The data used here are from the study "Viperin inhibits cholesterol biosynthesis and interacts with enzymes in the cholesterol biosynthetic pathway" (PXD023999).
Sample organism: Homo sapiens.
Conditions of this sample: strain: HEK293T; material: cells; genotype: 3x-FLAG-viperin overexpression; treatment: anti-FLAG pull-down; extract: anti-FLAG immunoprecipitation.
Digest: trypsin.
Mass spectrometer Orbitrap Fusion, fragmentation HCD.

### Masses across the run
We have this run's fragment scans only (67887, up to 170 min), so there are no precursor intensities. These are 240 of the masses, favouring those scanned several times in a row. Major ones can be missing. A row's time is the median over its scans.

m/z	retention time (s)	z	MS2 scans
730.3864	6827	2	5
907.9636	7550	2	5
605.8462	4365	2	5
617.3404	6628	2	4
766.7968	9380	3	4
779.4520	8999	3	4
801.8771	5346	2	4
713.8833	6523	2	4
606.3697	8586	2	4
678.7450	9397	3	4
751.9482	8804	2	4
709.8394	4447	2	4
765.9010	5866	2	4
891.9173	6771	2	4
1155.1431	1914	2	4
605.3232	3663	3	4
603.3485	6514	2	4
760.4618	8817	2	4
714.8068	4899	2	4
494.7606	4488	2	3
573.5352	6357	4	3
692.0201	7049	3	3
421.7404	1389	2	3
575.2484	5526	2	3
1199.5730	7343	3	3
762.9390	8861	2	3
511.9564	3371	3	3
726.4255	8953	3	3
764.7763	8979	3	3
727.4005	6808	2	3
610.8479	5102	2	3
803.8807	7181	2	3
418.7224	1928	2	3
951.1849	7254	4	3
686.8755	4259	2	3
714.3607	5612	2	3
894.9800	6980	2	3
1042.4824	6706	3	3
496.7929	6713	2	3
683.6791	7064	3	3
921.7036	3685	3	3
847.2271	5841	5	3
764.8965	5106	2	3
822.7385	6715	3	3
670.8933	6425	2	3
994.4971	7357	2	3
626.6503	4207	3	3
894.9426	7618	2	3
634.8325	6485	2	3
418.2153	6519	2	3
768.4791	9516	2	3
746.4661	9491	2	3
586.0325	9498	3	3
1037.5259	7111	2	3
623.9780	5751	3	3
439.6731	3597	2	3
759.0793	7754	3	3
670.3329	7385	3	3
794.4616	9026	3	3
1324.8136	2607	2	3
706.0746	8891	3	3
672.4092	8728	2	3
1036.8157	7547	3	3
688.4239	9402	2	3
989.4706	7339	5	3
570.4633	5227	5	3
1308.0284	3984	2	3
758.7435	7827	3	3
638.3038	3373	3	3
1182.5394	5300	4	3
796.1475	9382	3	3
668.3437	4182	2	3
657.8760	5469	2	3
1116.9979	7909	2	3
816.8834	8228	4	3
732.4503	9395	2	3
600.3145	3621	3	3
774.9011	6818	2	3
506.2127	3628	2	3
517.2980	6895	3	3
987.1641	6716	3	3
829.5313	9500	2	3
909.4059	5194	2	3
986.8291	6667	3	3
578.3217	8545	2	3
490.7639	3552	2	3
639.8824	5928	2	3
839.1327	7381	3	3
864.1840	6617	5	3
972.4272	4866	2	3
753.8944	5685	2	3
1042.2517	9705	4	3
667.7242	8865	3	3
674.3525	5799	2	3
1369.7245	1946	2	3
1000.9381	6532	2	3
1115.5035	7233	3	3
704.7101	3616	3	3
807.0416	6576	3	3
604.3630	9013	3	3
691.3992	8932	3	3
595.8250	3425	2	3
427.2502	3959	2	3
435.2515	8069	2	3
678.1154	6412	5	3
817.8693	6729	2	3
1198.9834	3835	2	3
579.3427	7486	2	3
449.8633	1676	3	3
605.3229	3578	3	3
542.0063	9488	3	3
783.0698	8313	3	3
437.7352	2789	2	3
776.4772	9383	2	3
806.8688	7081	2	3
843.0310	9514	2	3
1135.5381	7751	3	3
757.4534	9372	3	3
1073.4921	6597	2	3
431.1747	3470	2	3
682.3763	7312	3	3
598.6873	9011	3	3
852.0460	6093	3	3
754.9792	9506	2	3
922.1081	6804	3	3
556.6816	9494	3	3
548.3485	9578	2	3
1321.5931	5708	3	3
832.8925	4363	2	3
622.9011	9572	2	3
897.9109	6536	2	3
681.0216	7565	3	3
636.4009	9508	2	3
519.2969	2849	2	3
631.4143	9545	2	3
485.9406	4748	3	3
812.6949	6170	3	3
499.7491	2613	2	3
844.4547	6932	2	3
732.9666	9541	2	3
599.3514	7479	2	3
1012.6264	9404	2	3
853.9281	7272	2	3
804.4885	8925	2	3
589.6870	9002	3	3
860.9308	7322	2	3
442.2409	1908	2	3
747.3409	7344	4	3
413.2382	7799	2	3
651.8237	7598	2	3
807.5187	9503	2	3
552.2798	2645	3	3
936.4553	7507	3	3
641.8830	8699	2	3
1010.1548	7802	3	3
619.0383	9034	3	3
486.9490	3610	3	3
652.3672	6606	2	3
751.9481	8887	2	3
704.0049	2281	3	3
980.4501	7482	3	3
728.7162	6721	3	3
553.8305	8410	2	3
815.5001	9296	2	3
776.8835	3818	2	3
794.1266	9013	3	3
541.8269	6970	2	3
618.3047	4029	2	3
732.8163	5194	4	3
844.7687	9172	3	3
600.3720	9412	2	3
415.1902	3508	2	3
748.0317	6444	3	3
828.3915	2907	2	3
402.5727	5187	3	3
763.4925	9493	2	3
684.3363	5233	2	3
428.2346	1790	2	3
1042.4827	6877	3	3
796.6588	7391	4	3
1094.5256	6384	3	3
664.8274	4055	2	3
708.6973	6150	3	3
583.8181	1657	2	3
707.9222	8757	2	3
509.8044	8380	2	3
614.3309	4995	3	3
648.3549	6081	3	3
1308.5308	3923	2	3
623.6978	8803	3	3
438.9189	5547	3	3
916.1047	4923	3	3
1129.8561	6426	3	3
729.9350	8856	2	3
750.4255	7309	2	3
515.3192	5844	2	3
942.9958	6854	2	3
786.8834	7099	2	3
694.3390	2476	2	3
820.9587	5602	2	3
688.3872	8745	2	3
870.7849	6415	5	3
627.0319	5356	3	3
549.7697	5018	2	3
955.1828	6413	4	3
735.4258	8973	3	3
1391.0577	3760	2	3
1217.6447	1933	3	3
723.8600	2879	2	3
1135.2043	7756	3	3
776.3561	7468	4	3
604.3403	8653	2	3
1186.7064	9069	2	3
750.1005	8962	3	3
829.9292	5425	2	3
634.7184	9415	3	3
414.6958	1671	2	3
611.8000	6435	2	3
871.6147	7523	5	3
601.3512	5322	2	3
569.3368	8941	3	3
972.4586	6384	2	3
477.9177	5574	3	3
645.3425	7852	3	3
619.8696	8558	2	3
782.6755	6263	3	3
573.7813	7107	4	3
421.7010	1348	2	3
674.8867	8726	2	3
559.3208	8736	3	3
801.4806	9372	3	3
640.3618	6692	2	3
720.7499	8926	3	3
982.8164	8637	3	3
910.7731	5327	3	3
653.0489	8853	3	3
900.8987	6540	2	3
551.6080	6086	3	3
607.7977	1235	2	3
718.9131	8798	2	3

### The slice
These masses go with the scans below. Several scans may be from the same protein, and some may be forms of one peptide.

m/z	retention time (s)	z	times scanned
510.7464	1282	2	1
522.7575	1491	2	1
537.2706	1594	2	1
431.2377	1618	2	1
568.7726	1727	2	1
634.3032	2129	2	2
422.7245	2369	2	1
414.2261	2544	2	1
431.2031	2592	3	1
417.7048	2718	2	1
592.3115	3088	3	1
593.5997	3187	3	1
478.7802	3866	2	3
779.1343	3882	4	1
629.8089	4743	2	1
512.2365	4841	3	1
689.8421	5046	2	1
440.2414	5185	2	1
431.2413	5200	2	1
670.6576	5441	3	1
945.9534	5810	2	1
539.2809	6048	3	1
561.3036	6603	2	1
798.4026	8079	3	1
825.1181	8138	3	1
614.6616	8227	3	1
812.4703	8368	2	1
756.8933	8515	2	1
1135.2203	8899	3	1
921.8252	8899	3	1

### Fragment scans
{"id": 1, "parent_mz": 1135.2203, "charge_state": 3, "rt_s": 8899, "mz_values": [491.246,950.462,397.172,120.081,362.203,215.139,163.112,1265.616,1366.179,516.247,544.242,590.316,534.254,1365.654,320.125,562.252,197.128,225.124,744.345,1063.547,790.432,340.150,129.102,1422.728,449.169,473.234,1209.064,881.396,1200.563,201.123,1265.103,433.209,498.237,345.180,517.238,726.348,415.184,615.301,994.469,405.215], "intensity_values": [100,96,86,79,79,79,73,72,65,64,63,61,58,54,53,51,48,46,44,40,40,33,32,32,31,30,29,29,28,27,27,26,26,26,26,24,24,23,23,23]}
Peak annotations:
491.246 → y4+
950.462 → y8+
397.172 → b4-H2O+
120.081 → imm. F
362.203 → y3+
215.139 → a2+
544.242 → b5-H2O+
590.316 → y5+
534.254 → a5+
320.125 → int. DGF
562.252 → b5+
225.124 → b2-H2O+
1063.547 → y9+
790.432 → y7+
340.150 → b3-H2O+
129.102 → y1-H2O+
473.234 → y4-H2O+
201.123 → int. LS
1265.103 → y21++
433.209 → int. LDGF
345.180 → y3-NH3+
415.184 → b4+
405.215 → int. GFLS
ID: ELDGFLSILC(cam)NNLHELQENTIC(cam)SLVESQK, fairly confident, 90%

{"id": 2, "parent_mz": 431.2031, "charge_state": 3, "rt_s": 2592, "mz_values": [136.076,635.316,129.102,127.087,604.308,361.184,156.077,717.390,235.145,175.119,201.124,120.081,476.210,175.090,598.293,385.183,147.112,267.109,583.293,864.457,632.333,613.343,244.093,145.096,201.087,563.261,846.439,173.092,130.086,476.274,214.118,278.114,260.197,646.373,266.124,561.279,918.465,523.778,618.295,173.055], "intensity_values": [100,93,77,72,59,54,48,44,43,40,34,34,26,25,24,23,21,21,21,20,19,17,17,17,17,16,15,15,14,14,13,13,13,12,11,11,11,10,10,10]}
Peak annotations:
604.308 → y5+
361.184 → y3+
717.390 → y6+
175.119 → y1+
476.210 → y4+
175.090 → a2+
244.093 → int. GDA
846.439 → y7+
ID: AMGDAEIKDGER, confident, 99%

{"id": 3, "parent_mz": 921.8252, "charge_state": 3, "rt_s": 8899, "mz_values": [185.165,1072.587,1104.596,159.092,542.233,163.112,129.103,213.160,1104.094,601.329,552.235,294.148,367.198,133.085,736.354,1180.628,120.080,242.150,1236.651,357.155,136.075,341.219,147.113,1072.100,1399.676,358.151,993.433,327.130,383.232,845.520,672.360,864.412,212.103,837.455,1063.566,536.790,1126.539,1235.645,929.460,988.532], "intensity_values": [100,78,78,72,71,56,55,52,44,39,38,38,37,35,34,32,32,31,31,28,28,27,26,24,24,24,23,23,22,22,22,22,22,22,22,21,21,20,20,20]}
Peak annotations:
185.165 → a2+
1104.596 → y19++ isotope
129.103 → y1-H2O+
213.160 → b2+
1104.094 → y19++
552.235 → y4+
294.148 → y2+
736.354 → y6+
341.219 → b3+
147.113 → y1+
383.232 → int. PATL
672.360 → y6-CH4SO+
864.412 → y7+
929.460 → y8-CH4SO+
ID: VLQTDPATLLHLVQQLEQALEEM(ox)K, fairly confident, 90%

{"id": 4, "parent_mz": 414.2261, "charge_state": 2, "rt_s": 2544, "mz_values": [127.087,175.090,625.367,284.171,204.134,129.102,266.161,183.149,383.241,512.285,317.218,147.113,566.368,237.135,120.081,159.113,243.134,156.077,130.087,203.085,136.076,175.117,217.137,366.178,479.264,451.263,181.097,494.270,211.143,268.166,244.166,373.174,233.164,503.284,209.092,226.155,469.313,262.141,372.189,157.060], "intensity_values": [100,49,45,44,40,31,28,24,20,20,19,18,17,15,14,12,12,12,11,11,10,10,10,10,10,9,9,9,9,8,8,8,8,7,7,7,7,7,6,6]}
Peak annotations:
175.090 → a2+
625.367 → y5+
284.171 → y2+
129.102 → y1-H2O+
266.161 → y2-H2O+
383.241 → y3+
512.285 → y4+
147.113 → y1+
130.087 → y1-NH3+
203.085 → b2+
366.178 → int. EVH
479.264 → int. LEVH
494.270 → y4-H2O+
ID: AMLEVHK, confident, 99%

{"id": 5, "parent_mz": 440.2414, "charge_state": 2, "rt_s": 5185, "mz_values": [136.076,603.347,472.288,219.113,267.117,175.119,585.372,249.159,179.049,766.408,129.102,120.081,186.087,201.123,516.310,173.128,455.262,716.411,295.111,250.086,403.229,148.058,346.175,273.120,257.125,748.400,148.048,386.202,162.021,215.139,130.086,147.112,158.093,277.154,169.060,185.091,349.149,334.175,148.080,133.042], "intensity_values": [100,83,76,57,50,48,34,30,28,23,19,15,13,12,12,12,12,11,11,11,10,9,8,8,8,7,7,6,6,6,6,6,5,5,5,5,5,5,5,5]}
Peak annotations:
136.076 → imm. Y
472.288 → y4+
267.117 → a2+
175.119 → y1+
585.372 → y5+
201.123 → int. SI
173.128 → int. SI-CO
455.262 → y4-NH3+
716.411 → y6+
295.111 → b2+
158.093 → y1-NH3+
185.091 → int. PS
ID: YMIPSIR, fairly confident, 95%

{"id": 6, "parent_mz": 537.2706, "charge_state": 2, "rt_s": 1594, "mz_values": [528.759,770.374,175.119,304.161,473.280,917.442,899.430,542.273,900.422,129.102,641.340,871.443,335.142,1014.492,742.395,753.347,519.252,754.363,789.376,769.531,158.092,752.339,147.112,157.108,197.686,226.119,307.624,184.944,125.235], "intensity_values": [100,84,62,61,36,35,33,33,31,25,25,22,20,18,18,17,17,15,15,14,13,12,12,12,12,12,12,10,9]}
Peak annotations:
528.759 → p-NH3++
770.374 → b6+
175.119 → y1+
304.161 → y2+
917.442 → y7+
899.430 → b7+
542.273 → b4+
900.422 → y7-NH3+
641.340 → b5+
753.347 → b6-NH3+
789.376 → y6+
158.092 → y1-NH3+
157.108 → y1-H2O+
ID: RQQEVEER, confident, 99%

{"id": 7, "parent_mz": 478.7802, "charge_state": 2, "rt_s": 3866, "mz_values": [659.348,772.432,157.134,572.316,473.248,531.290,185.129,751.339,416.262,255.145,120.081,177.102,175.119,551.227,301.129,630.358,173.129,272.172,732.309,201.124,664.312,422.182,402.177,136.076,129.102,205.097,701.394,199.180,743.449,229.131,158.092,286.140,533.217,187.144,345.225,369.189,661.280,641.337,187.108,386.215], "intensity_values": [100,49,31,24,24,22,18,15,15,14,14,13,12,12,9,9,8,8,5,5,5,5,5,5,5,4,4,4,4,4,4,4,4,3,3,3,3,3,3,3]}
Peak annotations:
659.348 → y6+
772.432 → y7+
157.134 → a2+
572.316 → y5+
473.248 → y4+
185.129 → b2+
255.145 → y2-NH3+
175.119 → y1+
173.129 → int. IS-CO
272.172 → y2+
201.124 → int. IS
158.092 → y1-NH3+
369.189 → y3-NH3+
641.337 → y6-H2O+
187.108 → int. SV
386.215 → y3+
ID: ALISVSNPR, confident, 99%

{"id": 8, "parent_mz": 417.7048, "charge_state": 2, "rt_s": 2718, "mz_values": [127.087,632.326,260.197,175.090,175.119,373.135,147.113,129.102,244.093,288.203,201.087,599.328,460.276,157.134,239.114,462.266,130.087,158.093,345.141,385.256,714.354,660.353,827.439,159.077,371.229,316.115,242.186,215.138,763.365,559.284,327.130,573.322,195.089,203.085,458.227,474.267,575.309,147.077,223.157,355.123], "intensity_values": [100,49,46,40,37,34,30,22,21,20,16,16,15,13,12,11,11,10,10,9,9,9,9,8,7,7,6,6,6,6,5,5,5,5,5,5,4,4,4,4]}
Peak annotations:
632.326 → y6+
260.197 → y2+
175.090 → a2+
373.135 → int. GDAE
147.113 → y1+
129.102 → y1-H2O+
244.093 → int. GDA
460.276 → y4+
130.087 → y1-NH3+
371.229 → y3-H2O+
316.115 → int. DAE
242.186 → y2-H2O+
763.365 → y7+
203.085 → b2+
575.309 → y5+
ID: AMGDAEIK, confident, 99%

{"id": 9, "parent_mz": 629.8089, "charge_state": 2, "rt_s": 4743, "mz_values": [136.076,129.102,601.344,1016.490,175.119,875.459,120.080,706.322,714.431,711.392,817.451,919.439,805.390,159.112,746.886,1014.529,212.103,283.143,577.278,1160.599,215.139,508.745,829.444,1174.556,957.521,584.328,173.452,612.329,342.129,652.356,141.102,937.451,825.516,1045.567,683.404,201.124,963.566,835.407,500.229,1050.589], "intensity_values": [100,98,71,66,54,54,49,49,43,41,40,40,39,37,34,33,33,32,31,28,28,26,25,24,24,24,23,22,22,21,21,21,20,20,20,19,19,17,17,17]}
Peak annotations:
1016.490 → y8+
175.119 → y1+
706.322 → y5+
919.439 → y7+
805.390 → y6+
577.278 → y4+
215.139 → a2+
508.745 → y8++
500.229 → y8-NH3++
ID: LEPNVEELC(cam)R, confident, 99%
Looks chimeric with: VRPC(cam)VVYGGADIGQQIR, 3+, precursor 630.00. Ions: y5+ 601.344, b5+ 612.329, y6+ 714.431, y9+ 957.521, y10+ 1014.529

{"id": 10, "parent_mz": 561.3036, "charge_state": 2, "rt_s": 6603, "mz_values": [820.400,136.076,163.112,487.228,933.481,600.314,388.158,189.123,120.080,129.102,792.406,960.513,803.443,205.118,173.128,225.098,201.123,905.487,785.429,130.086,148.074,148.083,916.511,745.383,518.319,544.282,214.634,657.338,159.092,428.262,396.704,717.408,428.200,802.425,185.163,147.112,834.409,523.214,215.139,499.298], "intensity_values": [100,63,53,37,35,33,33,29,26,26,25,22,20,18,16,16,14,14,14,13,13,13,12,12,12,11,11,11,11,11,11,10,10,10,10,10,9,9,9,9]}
Peak annotations:
820.400 → b7+
136.076 → imm. Y
487.228 → b4+
933.481 → b8+
600.314 → b5+
388.158 → b3+
189.123 → y2+
792.406 → a7+
225.098 → b2+
905.487 → a8+
ID: SHYVLYGLVA, confident, 99%

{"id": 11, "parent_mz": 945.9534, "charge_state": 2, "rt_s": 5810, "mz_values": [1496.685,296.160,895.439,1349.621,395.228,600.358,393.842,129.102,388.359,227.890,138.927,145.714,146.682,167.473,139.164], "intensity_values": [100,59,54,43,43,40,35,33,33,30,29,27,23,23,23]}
Peak annotations:
1496.685 → y15+
296.160 → b3+
895.439 → y18++
395.228 → b4+
ID: TPPVPDSGSANGSFFAPSR, tentative, 60%

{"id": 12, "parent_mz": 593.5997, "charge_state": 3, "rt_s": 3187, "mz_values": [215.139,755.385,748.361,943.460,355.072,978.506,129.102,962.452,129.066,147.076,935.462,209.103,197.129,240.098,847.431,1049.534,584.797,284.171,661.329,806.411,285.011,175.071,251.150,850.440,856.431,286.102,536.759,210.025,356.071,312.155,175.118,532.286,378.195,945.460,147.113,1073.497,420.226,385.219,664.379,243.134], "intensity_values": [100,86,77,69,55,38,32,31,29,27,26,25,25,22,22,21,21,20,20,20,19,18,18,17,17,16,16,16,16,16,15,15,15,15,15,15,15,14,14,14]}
Peak annotations:
748.361 → y6+
129.102 → y1-H2O+
962.452 → y8+
147.076 → a2+
847.431 → y7+
284.171 → y2+
661.329 → y5+
175.071 → b2+
286.102 → b3-H2O+
536.759 → y9-H2O++
532.286 → y4+
147.113 → y1+
1073.497 → y9-NH3+
385.219 → y3+
ID: SSEEQQQDVSEFTHK, confident, 99%

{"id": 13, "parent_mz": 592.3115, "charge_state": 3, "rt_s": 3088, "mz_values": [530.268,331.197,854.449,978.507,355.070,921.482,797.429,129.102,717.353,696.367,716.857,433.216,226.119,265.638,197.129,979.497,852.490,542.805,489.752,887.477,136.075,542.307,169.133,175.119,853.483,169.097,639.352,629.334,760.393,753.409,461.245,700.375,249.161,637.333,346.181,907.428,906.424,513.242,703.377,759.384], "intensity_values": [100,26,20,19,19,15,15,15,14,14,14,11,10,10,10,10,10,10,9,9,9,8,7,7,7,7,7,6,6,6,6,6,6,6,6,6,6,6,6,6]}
Peak annotations:
530.268 → y6+
854.449 → y10+
978.507 → b10+
921.482 → b9+
797.429 → y9+
696.367 → b7+
433.216 → y5+
226.119 → int. PQ
265.638 → y6++
197.129 → int. VP
489.752 → b10++
169.133 → int. VP-CO
175.119 → y1+
169.097 → b2-NH3+
639.352 → b6+
629.334 → y7+
461.245 → b9++
700.375 → y8+
346.181 → y4+
513.242 → y6-NH3+
ID: KGPQEVGPQGPAVPSGGGR, confident, 99%

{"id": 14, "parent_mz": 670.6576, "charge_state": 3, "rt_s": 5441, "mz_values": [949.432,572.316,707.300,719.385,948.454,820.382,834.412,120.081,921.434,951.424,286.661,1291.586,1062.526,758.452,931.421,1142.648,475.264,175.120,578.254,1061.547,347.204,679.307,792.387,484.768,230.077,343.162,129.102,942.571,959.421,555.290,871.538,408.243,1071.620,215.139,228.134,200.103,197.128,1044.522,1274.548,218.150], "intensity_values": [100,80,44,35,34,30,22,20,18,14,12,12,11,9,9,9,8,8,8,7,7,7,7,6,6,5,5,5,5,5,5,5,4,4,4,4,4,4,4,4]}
Peak annotations:
949.432 → b7+
572.316 → y5+
707.300 → b5+
719.385 → y6+
948.454 → y8+
820.382 → b6+
834.412 → y7+
120.081 → imm. F
921.434 → a7+
286.661 → y5++
1291.586 → b10+
1062.526 → b8+
931.421 → b7-H2O+
475.264 → y4+
175.120 → y1+
578.254 → b4+
1061.547 → y9+
347.204 → y3+
679.307 → a5+
792.387 → a6+
230.077 → int. ND
343.162 → int. IND
555.290 → y5-NH3+
228.134 → int. IN
1044.522 → y9-NH3+
1274.548 → b10-NH3+
ID: RYEEELEINDFPQTAR, confident, 99%

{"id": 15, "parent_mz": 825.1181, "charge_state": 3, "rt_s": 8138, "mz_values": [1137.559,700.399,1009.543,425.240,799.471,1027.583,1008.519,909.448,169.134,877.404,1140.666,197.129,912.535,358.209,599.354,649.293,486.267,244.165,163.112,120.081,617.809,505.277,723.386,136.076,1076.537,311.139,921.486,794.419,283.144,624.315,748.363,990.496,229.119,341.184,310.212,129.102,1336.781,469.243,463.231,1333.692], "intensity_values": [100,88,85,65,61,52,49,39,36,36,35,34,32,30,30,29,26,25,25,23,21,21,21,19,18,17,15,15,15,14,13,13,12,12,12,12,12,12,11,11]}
Peak annotations:
1137.559 → b10+
700.399 → y6+
425.240 → int. VEPV
799.471 → y7+
1027.583 → y9+
1008.519 → b9+
909.448 → b8+
169.134 → int. PV-CO
1140.666 → y10+
197.129 → int. PV
358.209 → b3+
599.354 → y5+
649.293 → int. PHEVAD
486.267 → y4+
244.165 → y2+
120.081 → imm. F
617.809 → b11++
723.386 → b6+
794.419 → b7+
624.315 → b5+
990.496 → b9-H2O+
229.119 → int. EV
341.184 → y3-NH3+
310.212 → int. PVL
129.102 → y1-H2O+
1336.781 → y12+
469.243 → y4-NH3+
463.231 → int. PHEV
1333.692 → b12+
ID: LFPHEVADVEPVLDLVTIQNPK, confident, 99%

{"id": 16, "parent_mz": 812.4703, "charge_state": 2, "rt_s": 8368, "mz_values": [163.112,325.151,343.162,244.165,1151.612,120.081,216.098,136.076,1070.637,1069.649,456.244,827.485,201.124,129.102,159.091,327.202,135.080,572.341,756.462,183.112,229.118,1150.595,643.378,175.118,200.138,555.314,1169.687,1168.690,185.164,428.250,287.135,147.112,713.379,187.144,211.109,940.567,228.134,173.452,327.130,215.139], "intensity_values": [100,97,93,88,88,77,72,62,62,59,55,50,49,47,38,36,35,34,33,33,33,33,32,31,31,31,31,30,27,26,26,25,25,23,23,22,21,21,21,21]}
Peak annotations:
325.151 → b3-H2O+
343.162 → b3+
244.165 → y2+
456.244 → b4+
827.485 → y8+
201.124 → a2+
129.102 → y1-H2O+
327.202 → int. VNL
572.341 → y5+
756.462 → y7+
229.118 → b2+
643.378 → y6+
555.314 → b5+
1169.687 → y11+ isotope
1168.690 → y11+
428.250 → a4+
287.135 → int. ATN
147.112 → y1+
211.109 → b2-H2O+
940.567 → y9+
ID: EVNLVELALATNIPK, confident, 99%

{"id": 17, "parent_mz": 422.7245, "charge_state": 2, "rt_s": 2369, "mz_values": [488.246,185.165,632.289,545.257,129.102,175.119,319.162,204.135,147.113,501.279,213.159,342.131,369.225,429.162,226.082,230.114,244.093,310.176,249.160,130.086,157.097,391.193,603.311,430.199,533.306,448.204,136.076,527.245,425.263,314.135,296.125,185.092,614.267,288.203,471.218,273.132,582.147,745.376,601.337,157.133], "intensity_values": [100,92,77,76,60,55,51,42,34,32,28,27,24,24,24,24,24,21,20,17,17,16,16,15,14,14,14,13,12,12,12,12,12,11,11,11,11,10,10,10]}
Peak annotations:
185.165 → a2+
632.289 → y6+
545.257 → y5+
129.102 → y1-H2O+
319.162 → y3+
204.135 → y2+
147.113 → y1+
213.159 → b2+
342.131 → int. PED
429.162 → int. SPED
130.086 → y1-NH3+
157.097 → int. SP-CO
448.204 → y4+
527.245 → y5-H2O+
314.135 → int. SPE
296.125 → int. SPE-H2O
185.092 → int. SP
273.132 → y5++
745.376 → y7+
ID: VLSPEDGK, confident, 99%

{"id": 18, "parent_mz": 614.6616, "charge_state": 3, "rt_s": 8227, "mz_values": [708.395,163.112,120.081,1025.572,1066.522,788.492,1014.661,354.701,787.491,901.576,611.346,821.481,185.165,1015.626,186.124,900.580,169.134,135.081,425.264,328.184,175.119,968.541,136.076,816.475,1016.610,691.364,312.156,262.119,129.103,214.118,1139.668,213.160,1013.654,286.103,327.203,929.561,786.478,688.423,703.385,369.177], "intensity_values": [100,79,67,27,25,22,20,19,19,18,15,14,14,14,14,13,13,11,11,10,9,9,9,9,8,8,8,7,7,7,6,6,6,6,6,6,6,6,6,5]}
Peak annotations:
708.395 → y5+
120.081 → imm. F
1025.572 → y8+
354.701 → y5++
611.346 → y4+
821.481 → y6+
425.264 → y3+
175.119 → y1+
968.541 → y7+
691.364 → y5-NH3+
312.156 → int. PVD
369.177 → int. GPVD
ID: FGPVDSTLGFLPWHIR, fairly confident, 90%

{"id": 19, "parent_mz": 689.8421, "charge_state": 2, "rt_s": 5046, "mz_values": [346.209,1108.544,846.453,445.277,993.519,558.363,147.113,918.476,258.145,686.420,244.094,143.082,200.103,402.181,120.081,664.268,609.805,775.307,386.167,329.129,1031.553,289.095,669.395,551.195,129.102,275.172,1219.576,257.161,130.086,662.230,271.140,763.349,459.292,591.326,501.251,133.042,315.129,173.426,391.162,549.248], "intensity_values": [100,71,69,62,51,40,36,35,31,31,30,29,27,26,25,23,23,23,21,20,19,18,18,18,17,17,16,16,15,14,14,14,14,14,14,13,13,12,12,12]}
Peak annotations:
346.209 → y3+
1108.544 → y9+
846.453 → y7+
445.277 → y4+
993.519 → y8+
558.363 → y5+
147.113 → y1+
258.145 → y2-NH3+
686.420 → y6+
244.094 → int. QD
143.082 → b2+
200.103 → int. AQ
402.181 → int. C(cam)QL
120.081 → imm. F
609.805 → y10-H2O++
386.167 → b4+
289.095 → int. C(cam)Q
669.395 → y6-NH3+
551.195 → int. QDFC(cam)
129.102 → y1-H2O+
275.172 → y2+
1219.576 → y10-NH3+
257.161 → y2-H2O+
130.086 → y1-NH3+
271.140 → b3+
501.251 → int. C(cam)QLV
133.042 → imm. C(cam)
315.129 → int. AQD
391.162 → int. QDF
549.248 → int. FC(cam)QL
ID: AAQDFC(cam)QLVAQK, confident, 99%

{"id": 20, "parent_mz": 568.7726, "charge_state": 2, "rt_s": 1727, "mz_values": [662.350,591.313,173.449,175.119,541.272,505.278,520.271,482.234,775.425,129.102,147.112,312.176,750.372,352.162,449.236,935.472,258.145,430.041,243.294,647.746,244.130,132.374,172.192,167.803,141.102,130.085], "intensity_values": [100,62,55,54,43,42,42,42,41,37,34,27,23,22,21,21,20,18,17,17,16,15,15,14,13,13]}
Peak annotations:
662.350 → y6+
591.313 → y5+
175.119 → y1+
520.271 → y4+
775.425 → y7+
312.176 → y2+
449.236 → y3+
935.472 → y8+
ID: GGSC(cam)LAAAHHR, confident, 99%

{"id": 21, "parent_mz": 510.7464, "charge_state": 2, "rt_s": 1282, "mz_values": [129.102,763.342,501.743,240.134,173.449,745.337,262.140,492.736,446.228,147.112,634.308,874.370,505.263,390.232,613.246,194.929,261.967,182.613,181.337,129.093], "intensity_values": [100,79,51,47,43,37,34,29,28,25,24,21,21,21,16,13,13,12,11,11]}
Peak annotations:
129.102 → y1-H2O+
763.342 → y6+
501.743 → p-H2O++
240.134 → b2-H2O+
745.337 → y6-H2O+
262.140 → y2+
446.228 → y7++
147.112 → y1+
634.308 → y5+
874.370 → b7+
505.263 → y4+
390.232 → y3+
613.246 → b5-H2O+
ID: EKEEDKDK, confident, 99%

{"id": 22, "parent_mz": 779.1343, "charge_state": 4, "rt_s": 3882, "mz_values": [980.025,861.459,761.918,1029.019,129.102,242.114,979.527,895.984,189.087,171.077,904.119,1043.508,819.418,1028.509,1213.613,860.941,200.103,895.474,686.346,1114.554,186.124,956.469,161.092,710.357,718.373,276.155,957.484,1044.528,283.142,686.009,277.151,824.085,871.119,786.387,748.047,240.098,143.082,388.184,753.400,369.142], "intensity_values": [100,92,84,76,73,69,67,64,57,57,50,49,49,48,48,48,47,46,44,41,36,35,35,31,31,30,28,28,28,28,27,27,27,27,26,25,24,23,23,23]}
Peak annotations:
980.025 → y19-H3PO4++ isotope
761.918 → y14++
1029.019 → y19++ isotope
129.102 → y1-H2O+
242.114 → b3-H2O+
979.527 → y19-H3PO4++
895.984 → y17-H3PO4++ isotope
189.087 → b2+
171.077 → b2-H2O+
1043.508 → y9+
819.418 → y7+
1028.509 → y19++
1213.613 → y11+
200.103 → int. AQ
895.474 → y17-H3PO4++
686.346 → y19+++ isotope
1114.554 → y10+
186.124 → int. GK
956.469 → y8+
161.092 → a2+
718.373 → y6+
276.155 → y2+
686.009 → y19+++
388.184 → b4+
753.400 → y14-NH3++
ID: STAQQELDGKPAS(ph)PTPVIVASHTANKEEK, tentative, 60%; alternatively STAQQELDGKPASPT(ph)PVIVASHTANKEEK, doubtful, 30%
The peaks do not settle the modification site.

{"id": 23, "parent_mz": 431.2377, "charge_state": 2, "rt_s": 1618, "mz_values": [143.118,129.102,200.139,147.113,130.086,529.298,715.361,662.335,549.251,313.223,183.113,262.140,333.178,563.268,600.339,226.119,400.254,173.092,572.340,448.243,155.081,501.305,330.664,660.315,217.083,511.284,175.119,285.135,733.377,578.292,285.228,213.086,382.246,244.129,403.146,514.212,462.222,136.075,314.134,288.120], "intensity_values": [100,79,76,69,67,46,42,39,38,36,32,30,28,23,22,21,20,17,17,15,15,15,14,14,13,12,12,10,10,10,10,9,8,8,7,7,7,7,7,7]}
Peak annotations:
129.102 → y1-H2O+
200.139 → b2+
147.113 → y1+
130.086 → y1-NH3+
715.361 → b7+
662.335 → y6+
183.113 → b2-NH3+
262.140 → y2+
563.268 → y5+
600.339 → b6+
572.340 → a6+
733.377 → y7+
244.129 → y2-H2O+
ID: KAVVDSDK, fairly confident, 95%

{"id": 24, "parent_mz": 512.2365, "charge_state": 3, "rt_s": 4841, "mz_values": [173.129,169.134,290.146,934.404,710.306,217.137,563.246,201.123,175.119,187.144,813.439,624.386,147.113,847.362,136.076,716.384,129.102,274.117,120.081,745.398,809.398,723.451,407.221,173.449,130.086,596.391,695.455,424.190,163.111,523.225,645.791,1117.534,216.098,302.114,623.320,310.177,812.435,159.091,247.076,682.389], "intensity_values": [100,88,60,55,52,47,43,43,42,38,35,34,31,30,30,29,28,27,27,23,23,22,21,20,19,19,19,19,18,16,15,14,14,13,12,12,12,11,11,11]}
Peak annotations:
290.146 → y2+
934.404 → y8+
710.306 → y6+
217.137 → a2+
563.246 → y5+
175.119 → y1+
120.081 → imm. F
424.190 → y7++
523.225 → y9-NH3++
645.791 → y11++
ID: LMDLQSHFGTDDR, confident, 99%

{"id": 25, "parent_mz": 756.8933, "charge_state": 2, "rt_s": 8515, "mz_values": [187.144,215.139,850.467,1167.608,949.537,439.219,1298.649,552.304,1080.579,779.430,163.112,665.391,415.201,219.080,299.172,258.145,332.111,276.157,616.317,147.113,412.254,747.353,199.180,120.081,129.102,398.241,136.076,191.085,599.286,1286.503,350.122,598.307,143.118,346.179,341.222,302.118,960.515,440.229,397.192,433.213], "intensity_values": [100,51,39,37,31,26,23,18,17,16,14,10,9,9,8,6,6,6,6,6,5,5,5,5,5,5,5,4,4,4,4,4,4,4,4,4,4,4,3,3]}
Peak annotations:
147.113 → y1+
129.102 → y1-H2O+
398.241 → b4-CH4SO+
136.076 → imm. Y
ID: KSVM(ox)LYAAEM(ox)IPK, tentative, 50%

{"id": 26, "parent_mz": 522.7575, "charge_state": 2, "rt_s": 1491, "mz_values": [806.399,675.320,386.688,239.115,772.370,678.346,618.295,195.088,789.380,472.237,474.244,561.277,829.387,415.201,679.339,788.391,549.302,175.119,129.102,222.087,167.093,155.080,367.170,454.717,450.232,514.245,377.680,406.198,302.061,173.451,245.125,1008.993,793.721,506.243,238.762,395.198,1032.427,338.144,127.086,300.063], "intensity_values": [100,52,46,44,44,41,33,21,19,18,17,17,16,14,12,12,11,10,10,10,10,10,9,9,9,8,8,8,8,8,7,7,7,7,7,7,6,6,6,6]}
Peak annotations:
806.399 → y7+
239.115 → b2+
678.346 → y6+
789.380 → y7-NH3+
472.237 → y8++
788.391 → y7-H2O+
549.302 → y5+
175.119 → y1+
367.170 → b3+
450.232 → y4+
514.245 → p-NH3++
245.125 → y2-NH3+
395.198 → y7-NH3++
ID: THQEVTSSR, confident, 99%
Looks chimeric with: SGAGPGGSGGGGAR, 2+, precursor 522.74. Ions: y6+ 474.244, y7+ 561.277, y8+ 618.295, y9+ 675.320, y10+ 772.370

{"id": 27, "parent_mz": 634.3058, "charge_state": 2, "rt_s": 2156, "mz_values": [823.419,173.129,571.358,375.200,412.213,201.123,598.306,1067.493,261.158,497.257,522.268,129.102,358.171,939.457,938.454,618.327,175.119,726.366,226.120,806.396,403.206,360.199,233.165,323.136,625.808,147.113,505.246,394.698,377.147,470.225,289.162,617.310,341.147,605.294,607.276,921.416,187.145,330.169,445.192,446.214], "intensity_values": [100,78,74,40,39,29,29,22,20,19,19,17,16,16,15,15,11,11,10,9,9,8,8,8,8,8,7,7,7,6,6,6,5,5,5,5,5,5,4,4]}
Peak annotations:
823.419 → y7+
173.129 → a2+
412.213 → y7++
201.123 → b2+
598.306 → y5+
1067.493 → y9+
497.257 → y4+
939.457 → y8+ isotope
938.454 → y8+
175.119 → y1+
726.366 → y6+
226.120 → int. PQ
806.396 → y7-NH3+
403.206 → y7-H2O++
360.199 → y3+
289.162 → y2+
341.147 → int. DPQ
921.416 → y8-NH3+
330.169 → b3+
445.192 → b4+
ID: SLEDPQTHANR, confident, 99%

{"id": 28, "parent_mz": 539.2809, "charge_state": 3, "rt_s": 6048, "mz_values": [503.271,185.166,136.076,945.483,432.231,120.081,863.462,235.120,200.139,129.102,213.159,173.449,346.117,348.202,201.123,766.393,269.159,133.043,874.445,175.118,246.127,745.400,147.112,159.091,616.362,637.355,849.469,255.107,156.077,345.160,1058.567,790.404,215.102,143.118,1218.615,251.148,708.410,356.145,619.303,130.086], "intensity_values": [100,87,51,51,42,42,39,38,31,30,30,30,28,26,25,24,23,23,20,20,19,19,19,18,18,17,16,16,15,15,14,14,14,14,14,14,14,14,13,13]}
Peak annotations:
503.271 → y4+
185.166 → a2+
945.483 → y8+
213.159 → b2+
346.117 → int. NAC(cam)
348.202 → int. LPH
269.159 → y2+
133.043 → imm. C(cam)
874.445 → y7+
745.400 → y6+
616.362 → y5+
156.077 → y1+
345.160 → int. AC(cam)L
1058.567 → y9+
1218.615 → y10+
ID: LVNAC(cam)LAEELPHIH, confident, 99%

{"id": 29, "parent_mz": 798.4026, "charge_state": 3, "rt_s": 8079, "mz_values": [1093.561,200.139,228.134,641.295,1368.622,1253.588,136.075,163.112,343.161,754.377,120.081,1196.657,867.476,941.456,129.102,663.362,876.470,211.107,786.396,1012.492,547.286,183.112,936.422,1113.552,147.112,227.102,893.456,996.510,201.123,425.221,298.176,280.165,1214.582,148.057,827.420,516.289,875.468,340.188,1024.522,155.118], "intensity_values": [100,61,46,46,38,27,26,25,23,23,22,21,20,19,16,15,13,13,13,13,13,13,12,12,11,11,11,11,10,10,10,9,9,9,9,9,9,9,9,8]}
Peak annotations:
136.075 → imm. Y
120.081 → imm. F
941.456 → y8+
663.362 → y6+
1012.492 → y9+
936.422 → b9-NH3+
1113.552 → y10+
1214.582 → y11+
516.289 → y5+
1024.522 → b19++
ID: QGTFPHGIDILTTADYFAVGNR, fairly confident, 90%

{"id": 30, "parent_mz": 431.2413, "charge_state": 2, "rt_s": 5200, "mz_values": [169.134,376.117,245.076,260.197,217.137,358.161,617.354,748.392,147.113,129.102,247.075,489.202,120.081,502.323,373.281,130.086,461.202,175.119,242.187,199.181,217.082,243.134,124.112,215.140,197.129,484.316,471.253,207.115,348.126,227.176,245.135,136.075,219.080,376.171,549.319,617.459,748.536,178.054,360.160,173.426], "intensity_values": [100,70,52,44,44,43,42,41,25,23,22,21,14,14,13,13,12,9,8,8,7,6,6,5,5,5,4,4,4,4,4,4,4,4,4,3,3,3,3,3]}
Peak annotations:
376.117 → int. MDE
260.197 → y2+
217.137 → a2+
358.161 → int. DEI
617.354 → y5+
748.392 → y6+
147.113 → y1+
129.102 → y1-H2O+
489.202 → b4+
502.323 → y4+
373.281 → y3+
130.086 → y1-NH3+
242.187 → y2-H2O+
484.316 → y4-H2O+
245.135 → b2+
360.160 → b3+
ID: LMDEILK, confident, 99%

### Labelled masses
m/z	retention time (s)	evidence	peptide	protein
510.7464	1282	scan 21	EKEEDKDK	PSMD2
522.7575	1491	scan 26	THQEVTSSR	WASHC5
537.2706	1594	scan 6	RQQEVEER	DDX23
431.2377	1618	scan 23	KAVVDSDK	DDX46
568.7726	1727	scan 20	GGSC(cam)LAAAHHR	NUS1
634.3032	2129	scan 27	SLEDPQTHANR	HSP90AA1
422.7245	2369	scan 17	VLSPEDGK	NUS1
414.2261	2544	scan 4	AMLEVHK	KIF11
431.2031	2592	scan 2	AMGDAEIKDGER	COPB2
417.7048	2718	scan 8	AMGDAEIK	COPB2
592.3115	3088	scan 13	KGPQEVGPQGPAVPSGGGR	CHTF18
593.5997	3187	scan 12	SSEEQQQDVSEFTHK	USP28
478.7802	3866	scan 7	ALISVSNPR	PSMD2
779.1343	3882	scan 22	STAQQELDGKPAS(ph)PTPVIVASHTANKEEK (site uncertain)	COPB2
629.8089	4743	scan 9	LEPNVEELC(cam)R	CHTF18
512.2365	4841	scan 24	LMDLQSHFGTDDR	NOL8
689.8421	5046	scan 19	AAQDFC(cam)QLVAQK	NUS1
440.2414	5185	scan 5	YMIPSIR	USP9X (or a close relative)
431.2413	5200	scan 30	LMDEILK	NUS1
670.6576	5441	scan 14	RYEEELEINDFPQTAR	DDX46
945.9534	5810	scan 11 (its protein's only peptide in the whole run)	TPPVPDSGSANGSFFAPSR (uncertain)	MID1IP1, if the peptide is right (rests on one peptide)
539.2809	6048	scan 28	LVNAC(cam)LAEELPHIH	BOLA2
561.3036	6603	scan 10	SHYVLYGLVA	PSMD2
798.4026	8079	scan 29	QGTFPHGIDILTTADYFAVGNR	TBCD
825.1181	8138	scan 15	LFPHEVADVEPVLDLVTIQNPK	TBCD
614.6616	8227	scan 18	FGPVDSTLGFLPWHIR	NUS1
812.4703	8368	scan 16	EVNLVELALATNIPK	TAF6L
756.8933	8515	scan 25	KSVM(ox)LYAAEM(ox)IPK (only a guess)	SRP19, if the peptide is right
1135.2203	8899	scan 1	ELDGFLSILC(cam)NNLHELQENTIC(cam)SLVESQK	KIF11
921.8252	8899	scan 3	VLQTDPATLLHLVQQLEQALEEM(ox)K	COMMD2

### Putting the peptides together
- Scans 1 and 4: 2 peptides of Kinesin-like protein KIF11 (KIF11, P52732). These scans cover residues 558-564 and 674-702 of its 1056 residues.
- Scans 2, 8 and 22: 3 peptides of Coatomer subunit beta' (COPB2, P35606). These scans cover residues 329-340 and 847-875 of its 906 residues.
- Scans 7, 10 and 21: 3 peptides of 26S proteasome non-ATPase regulatory subunit 2 (PSMD2, Q13200). These scans cover residues 624-631, 695-703 and 814-823 of its 908 residues.
- Scans 9 and 13: 2 peptides of Chromosome transmission fidelity protein 18 homolog (CHTF18, Q8WVB6). These scans cover residues 455-473 and 817-826 of its 975 residues.
- Scans 14 and 23: 2 peptides of Probable ATP-dependent RNA helicase DDX46 (DDX46, Q7L014). These scans cover residues 272-279 and 931-946 of its 1031 residues.
- Scans 15 and 29: 2 peptides of Tubulin-specific chaperone D (TBCD, Q9BTW9). These scans cover residues 121-142 and 521-542 of its 1192 residues.
- Scans 17, 18, 19, 20 and 30: 5 peptides of Dehydrodolichyl diphosphate synthase complex subunit NUS1 (NUS1, Q96E22). These scans cover residues 74-84, 148-154, 190-197, 203-214 and 244-259 of its 293 residues.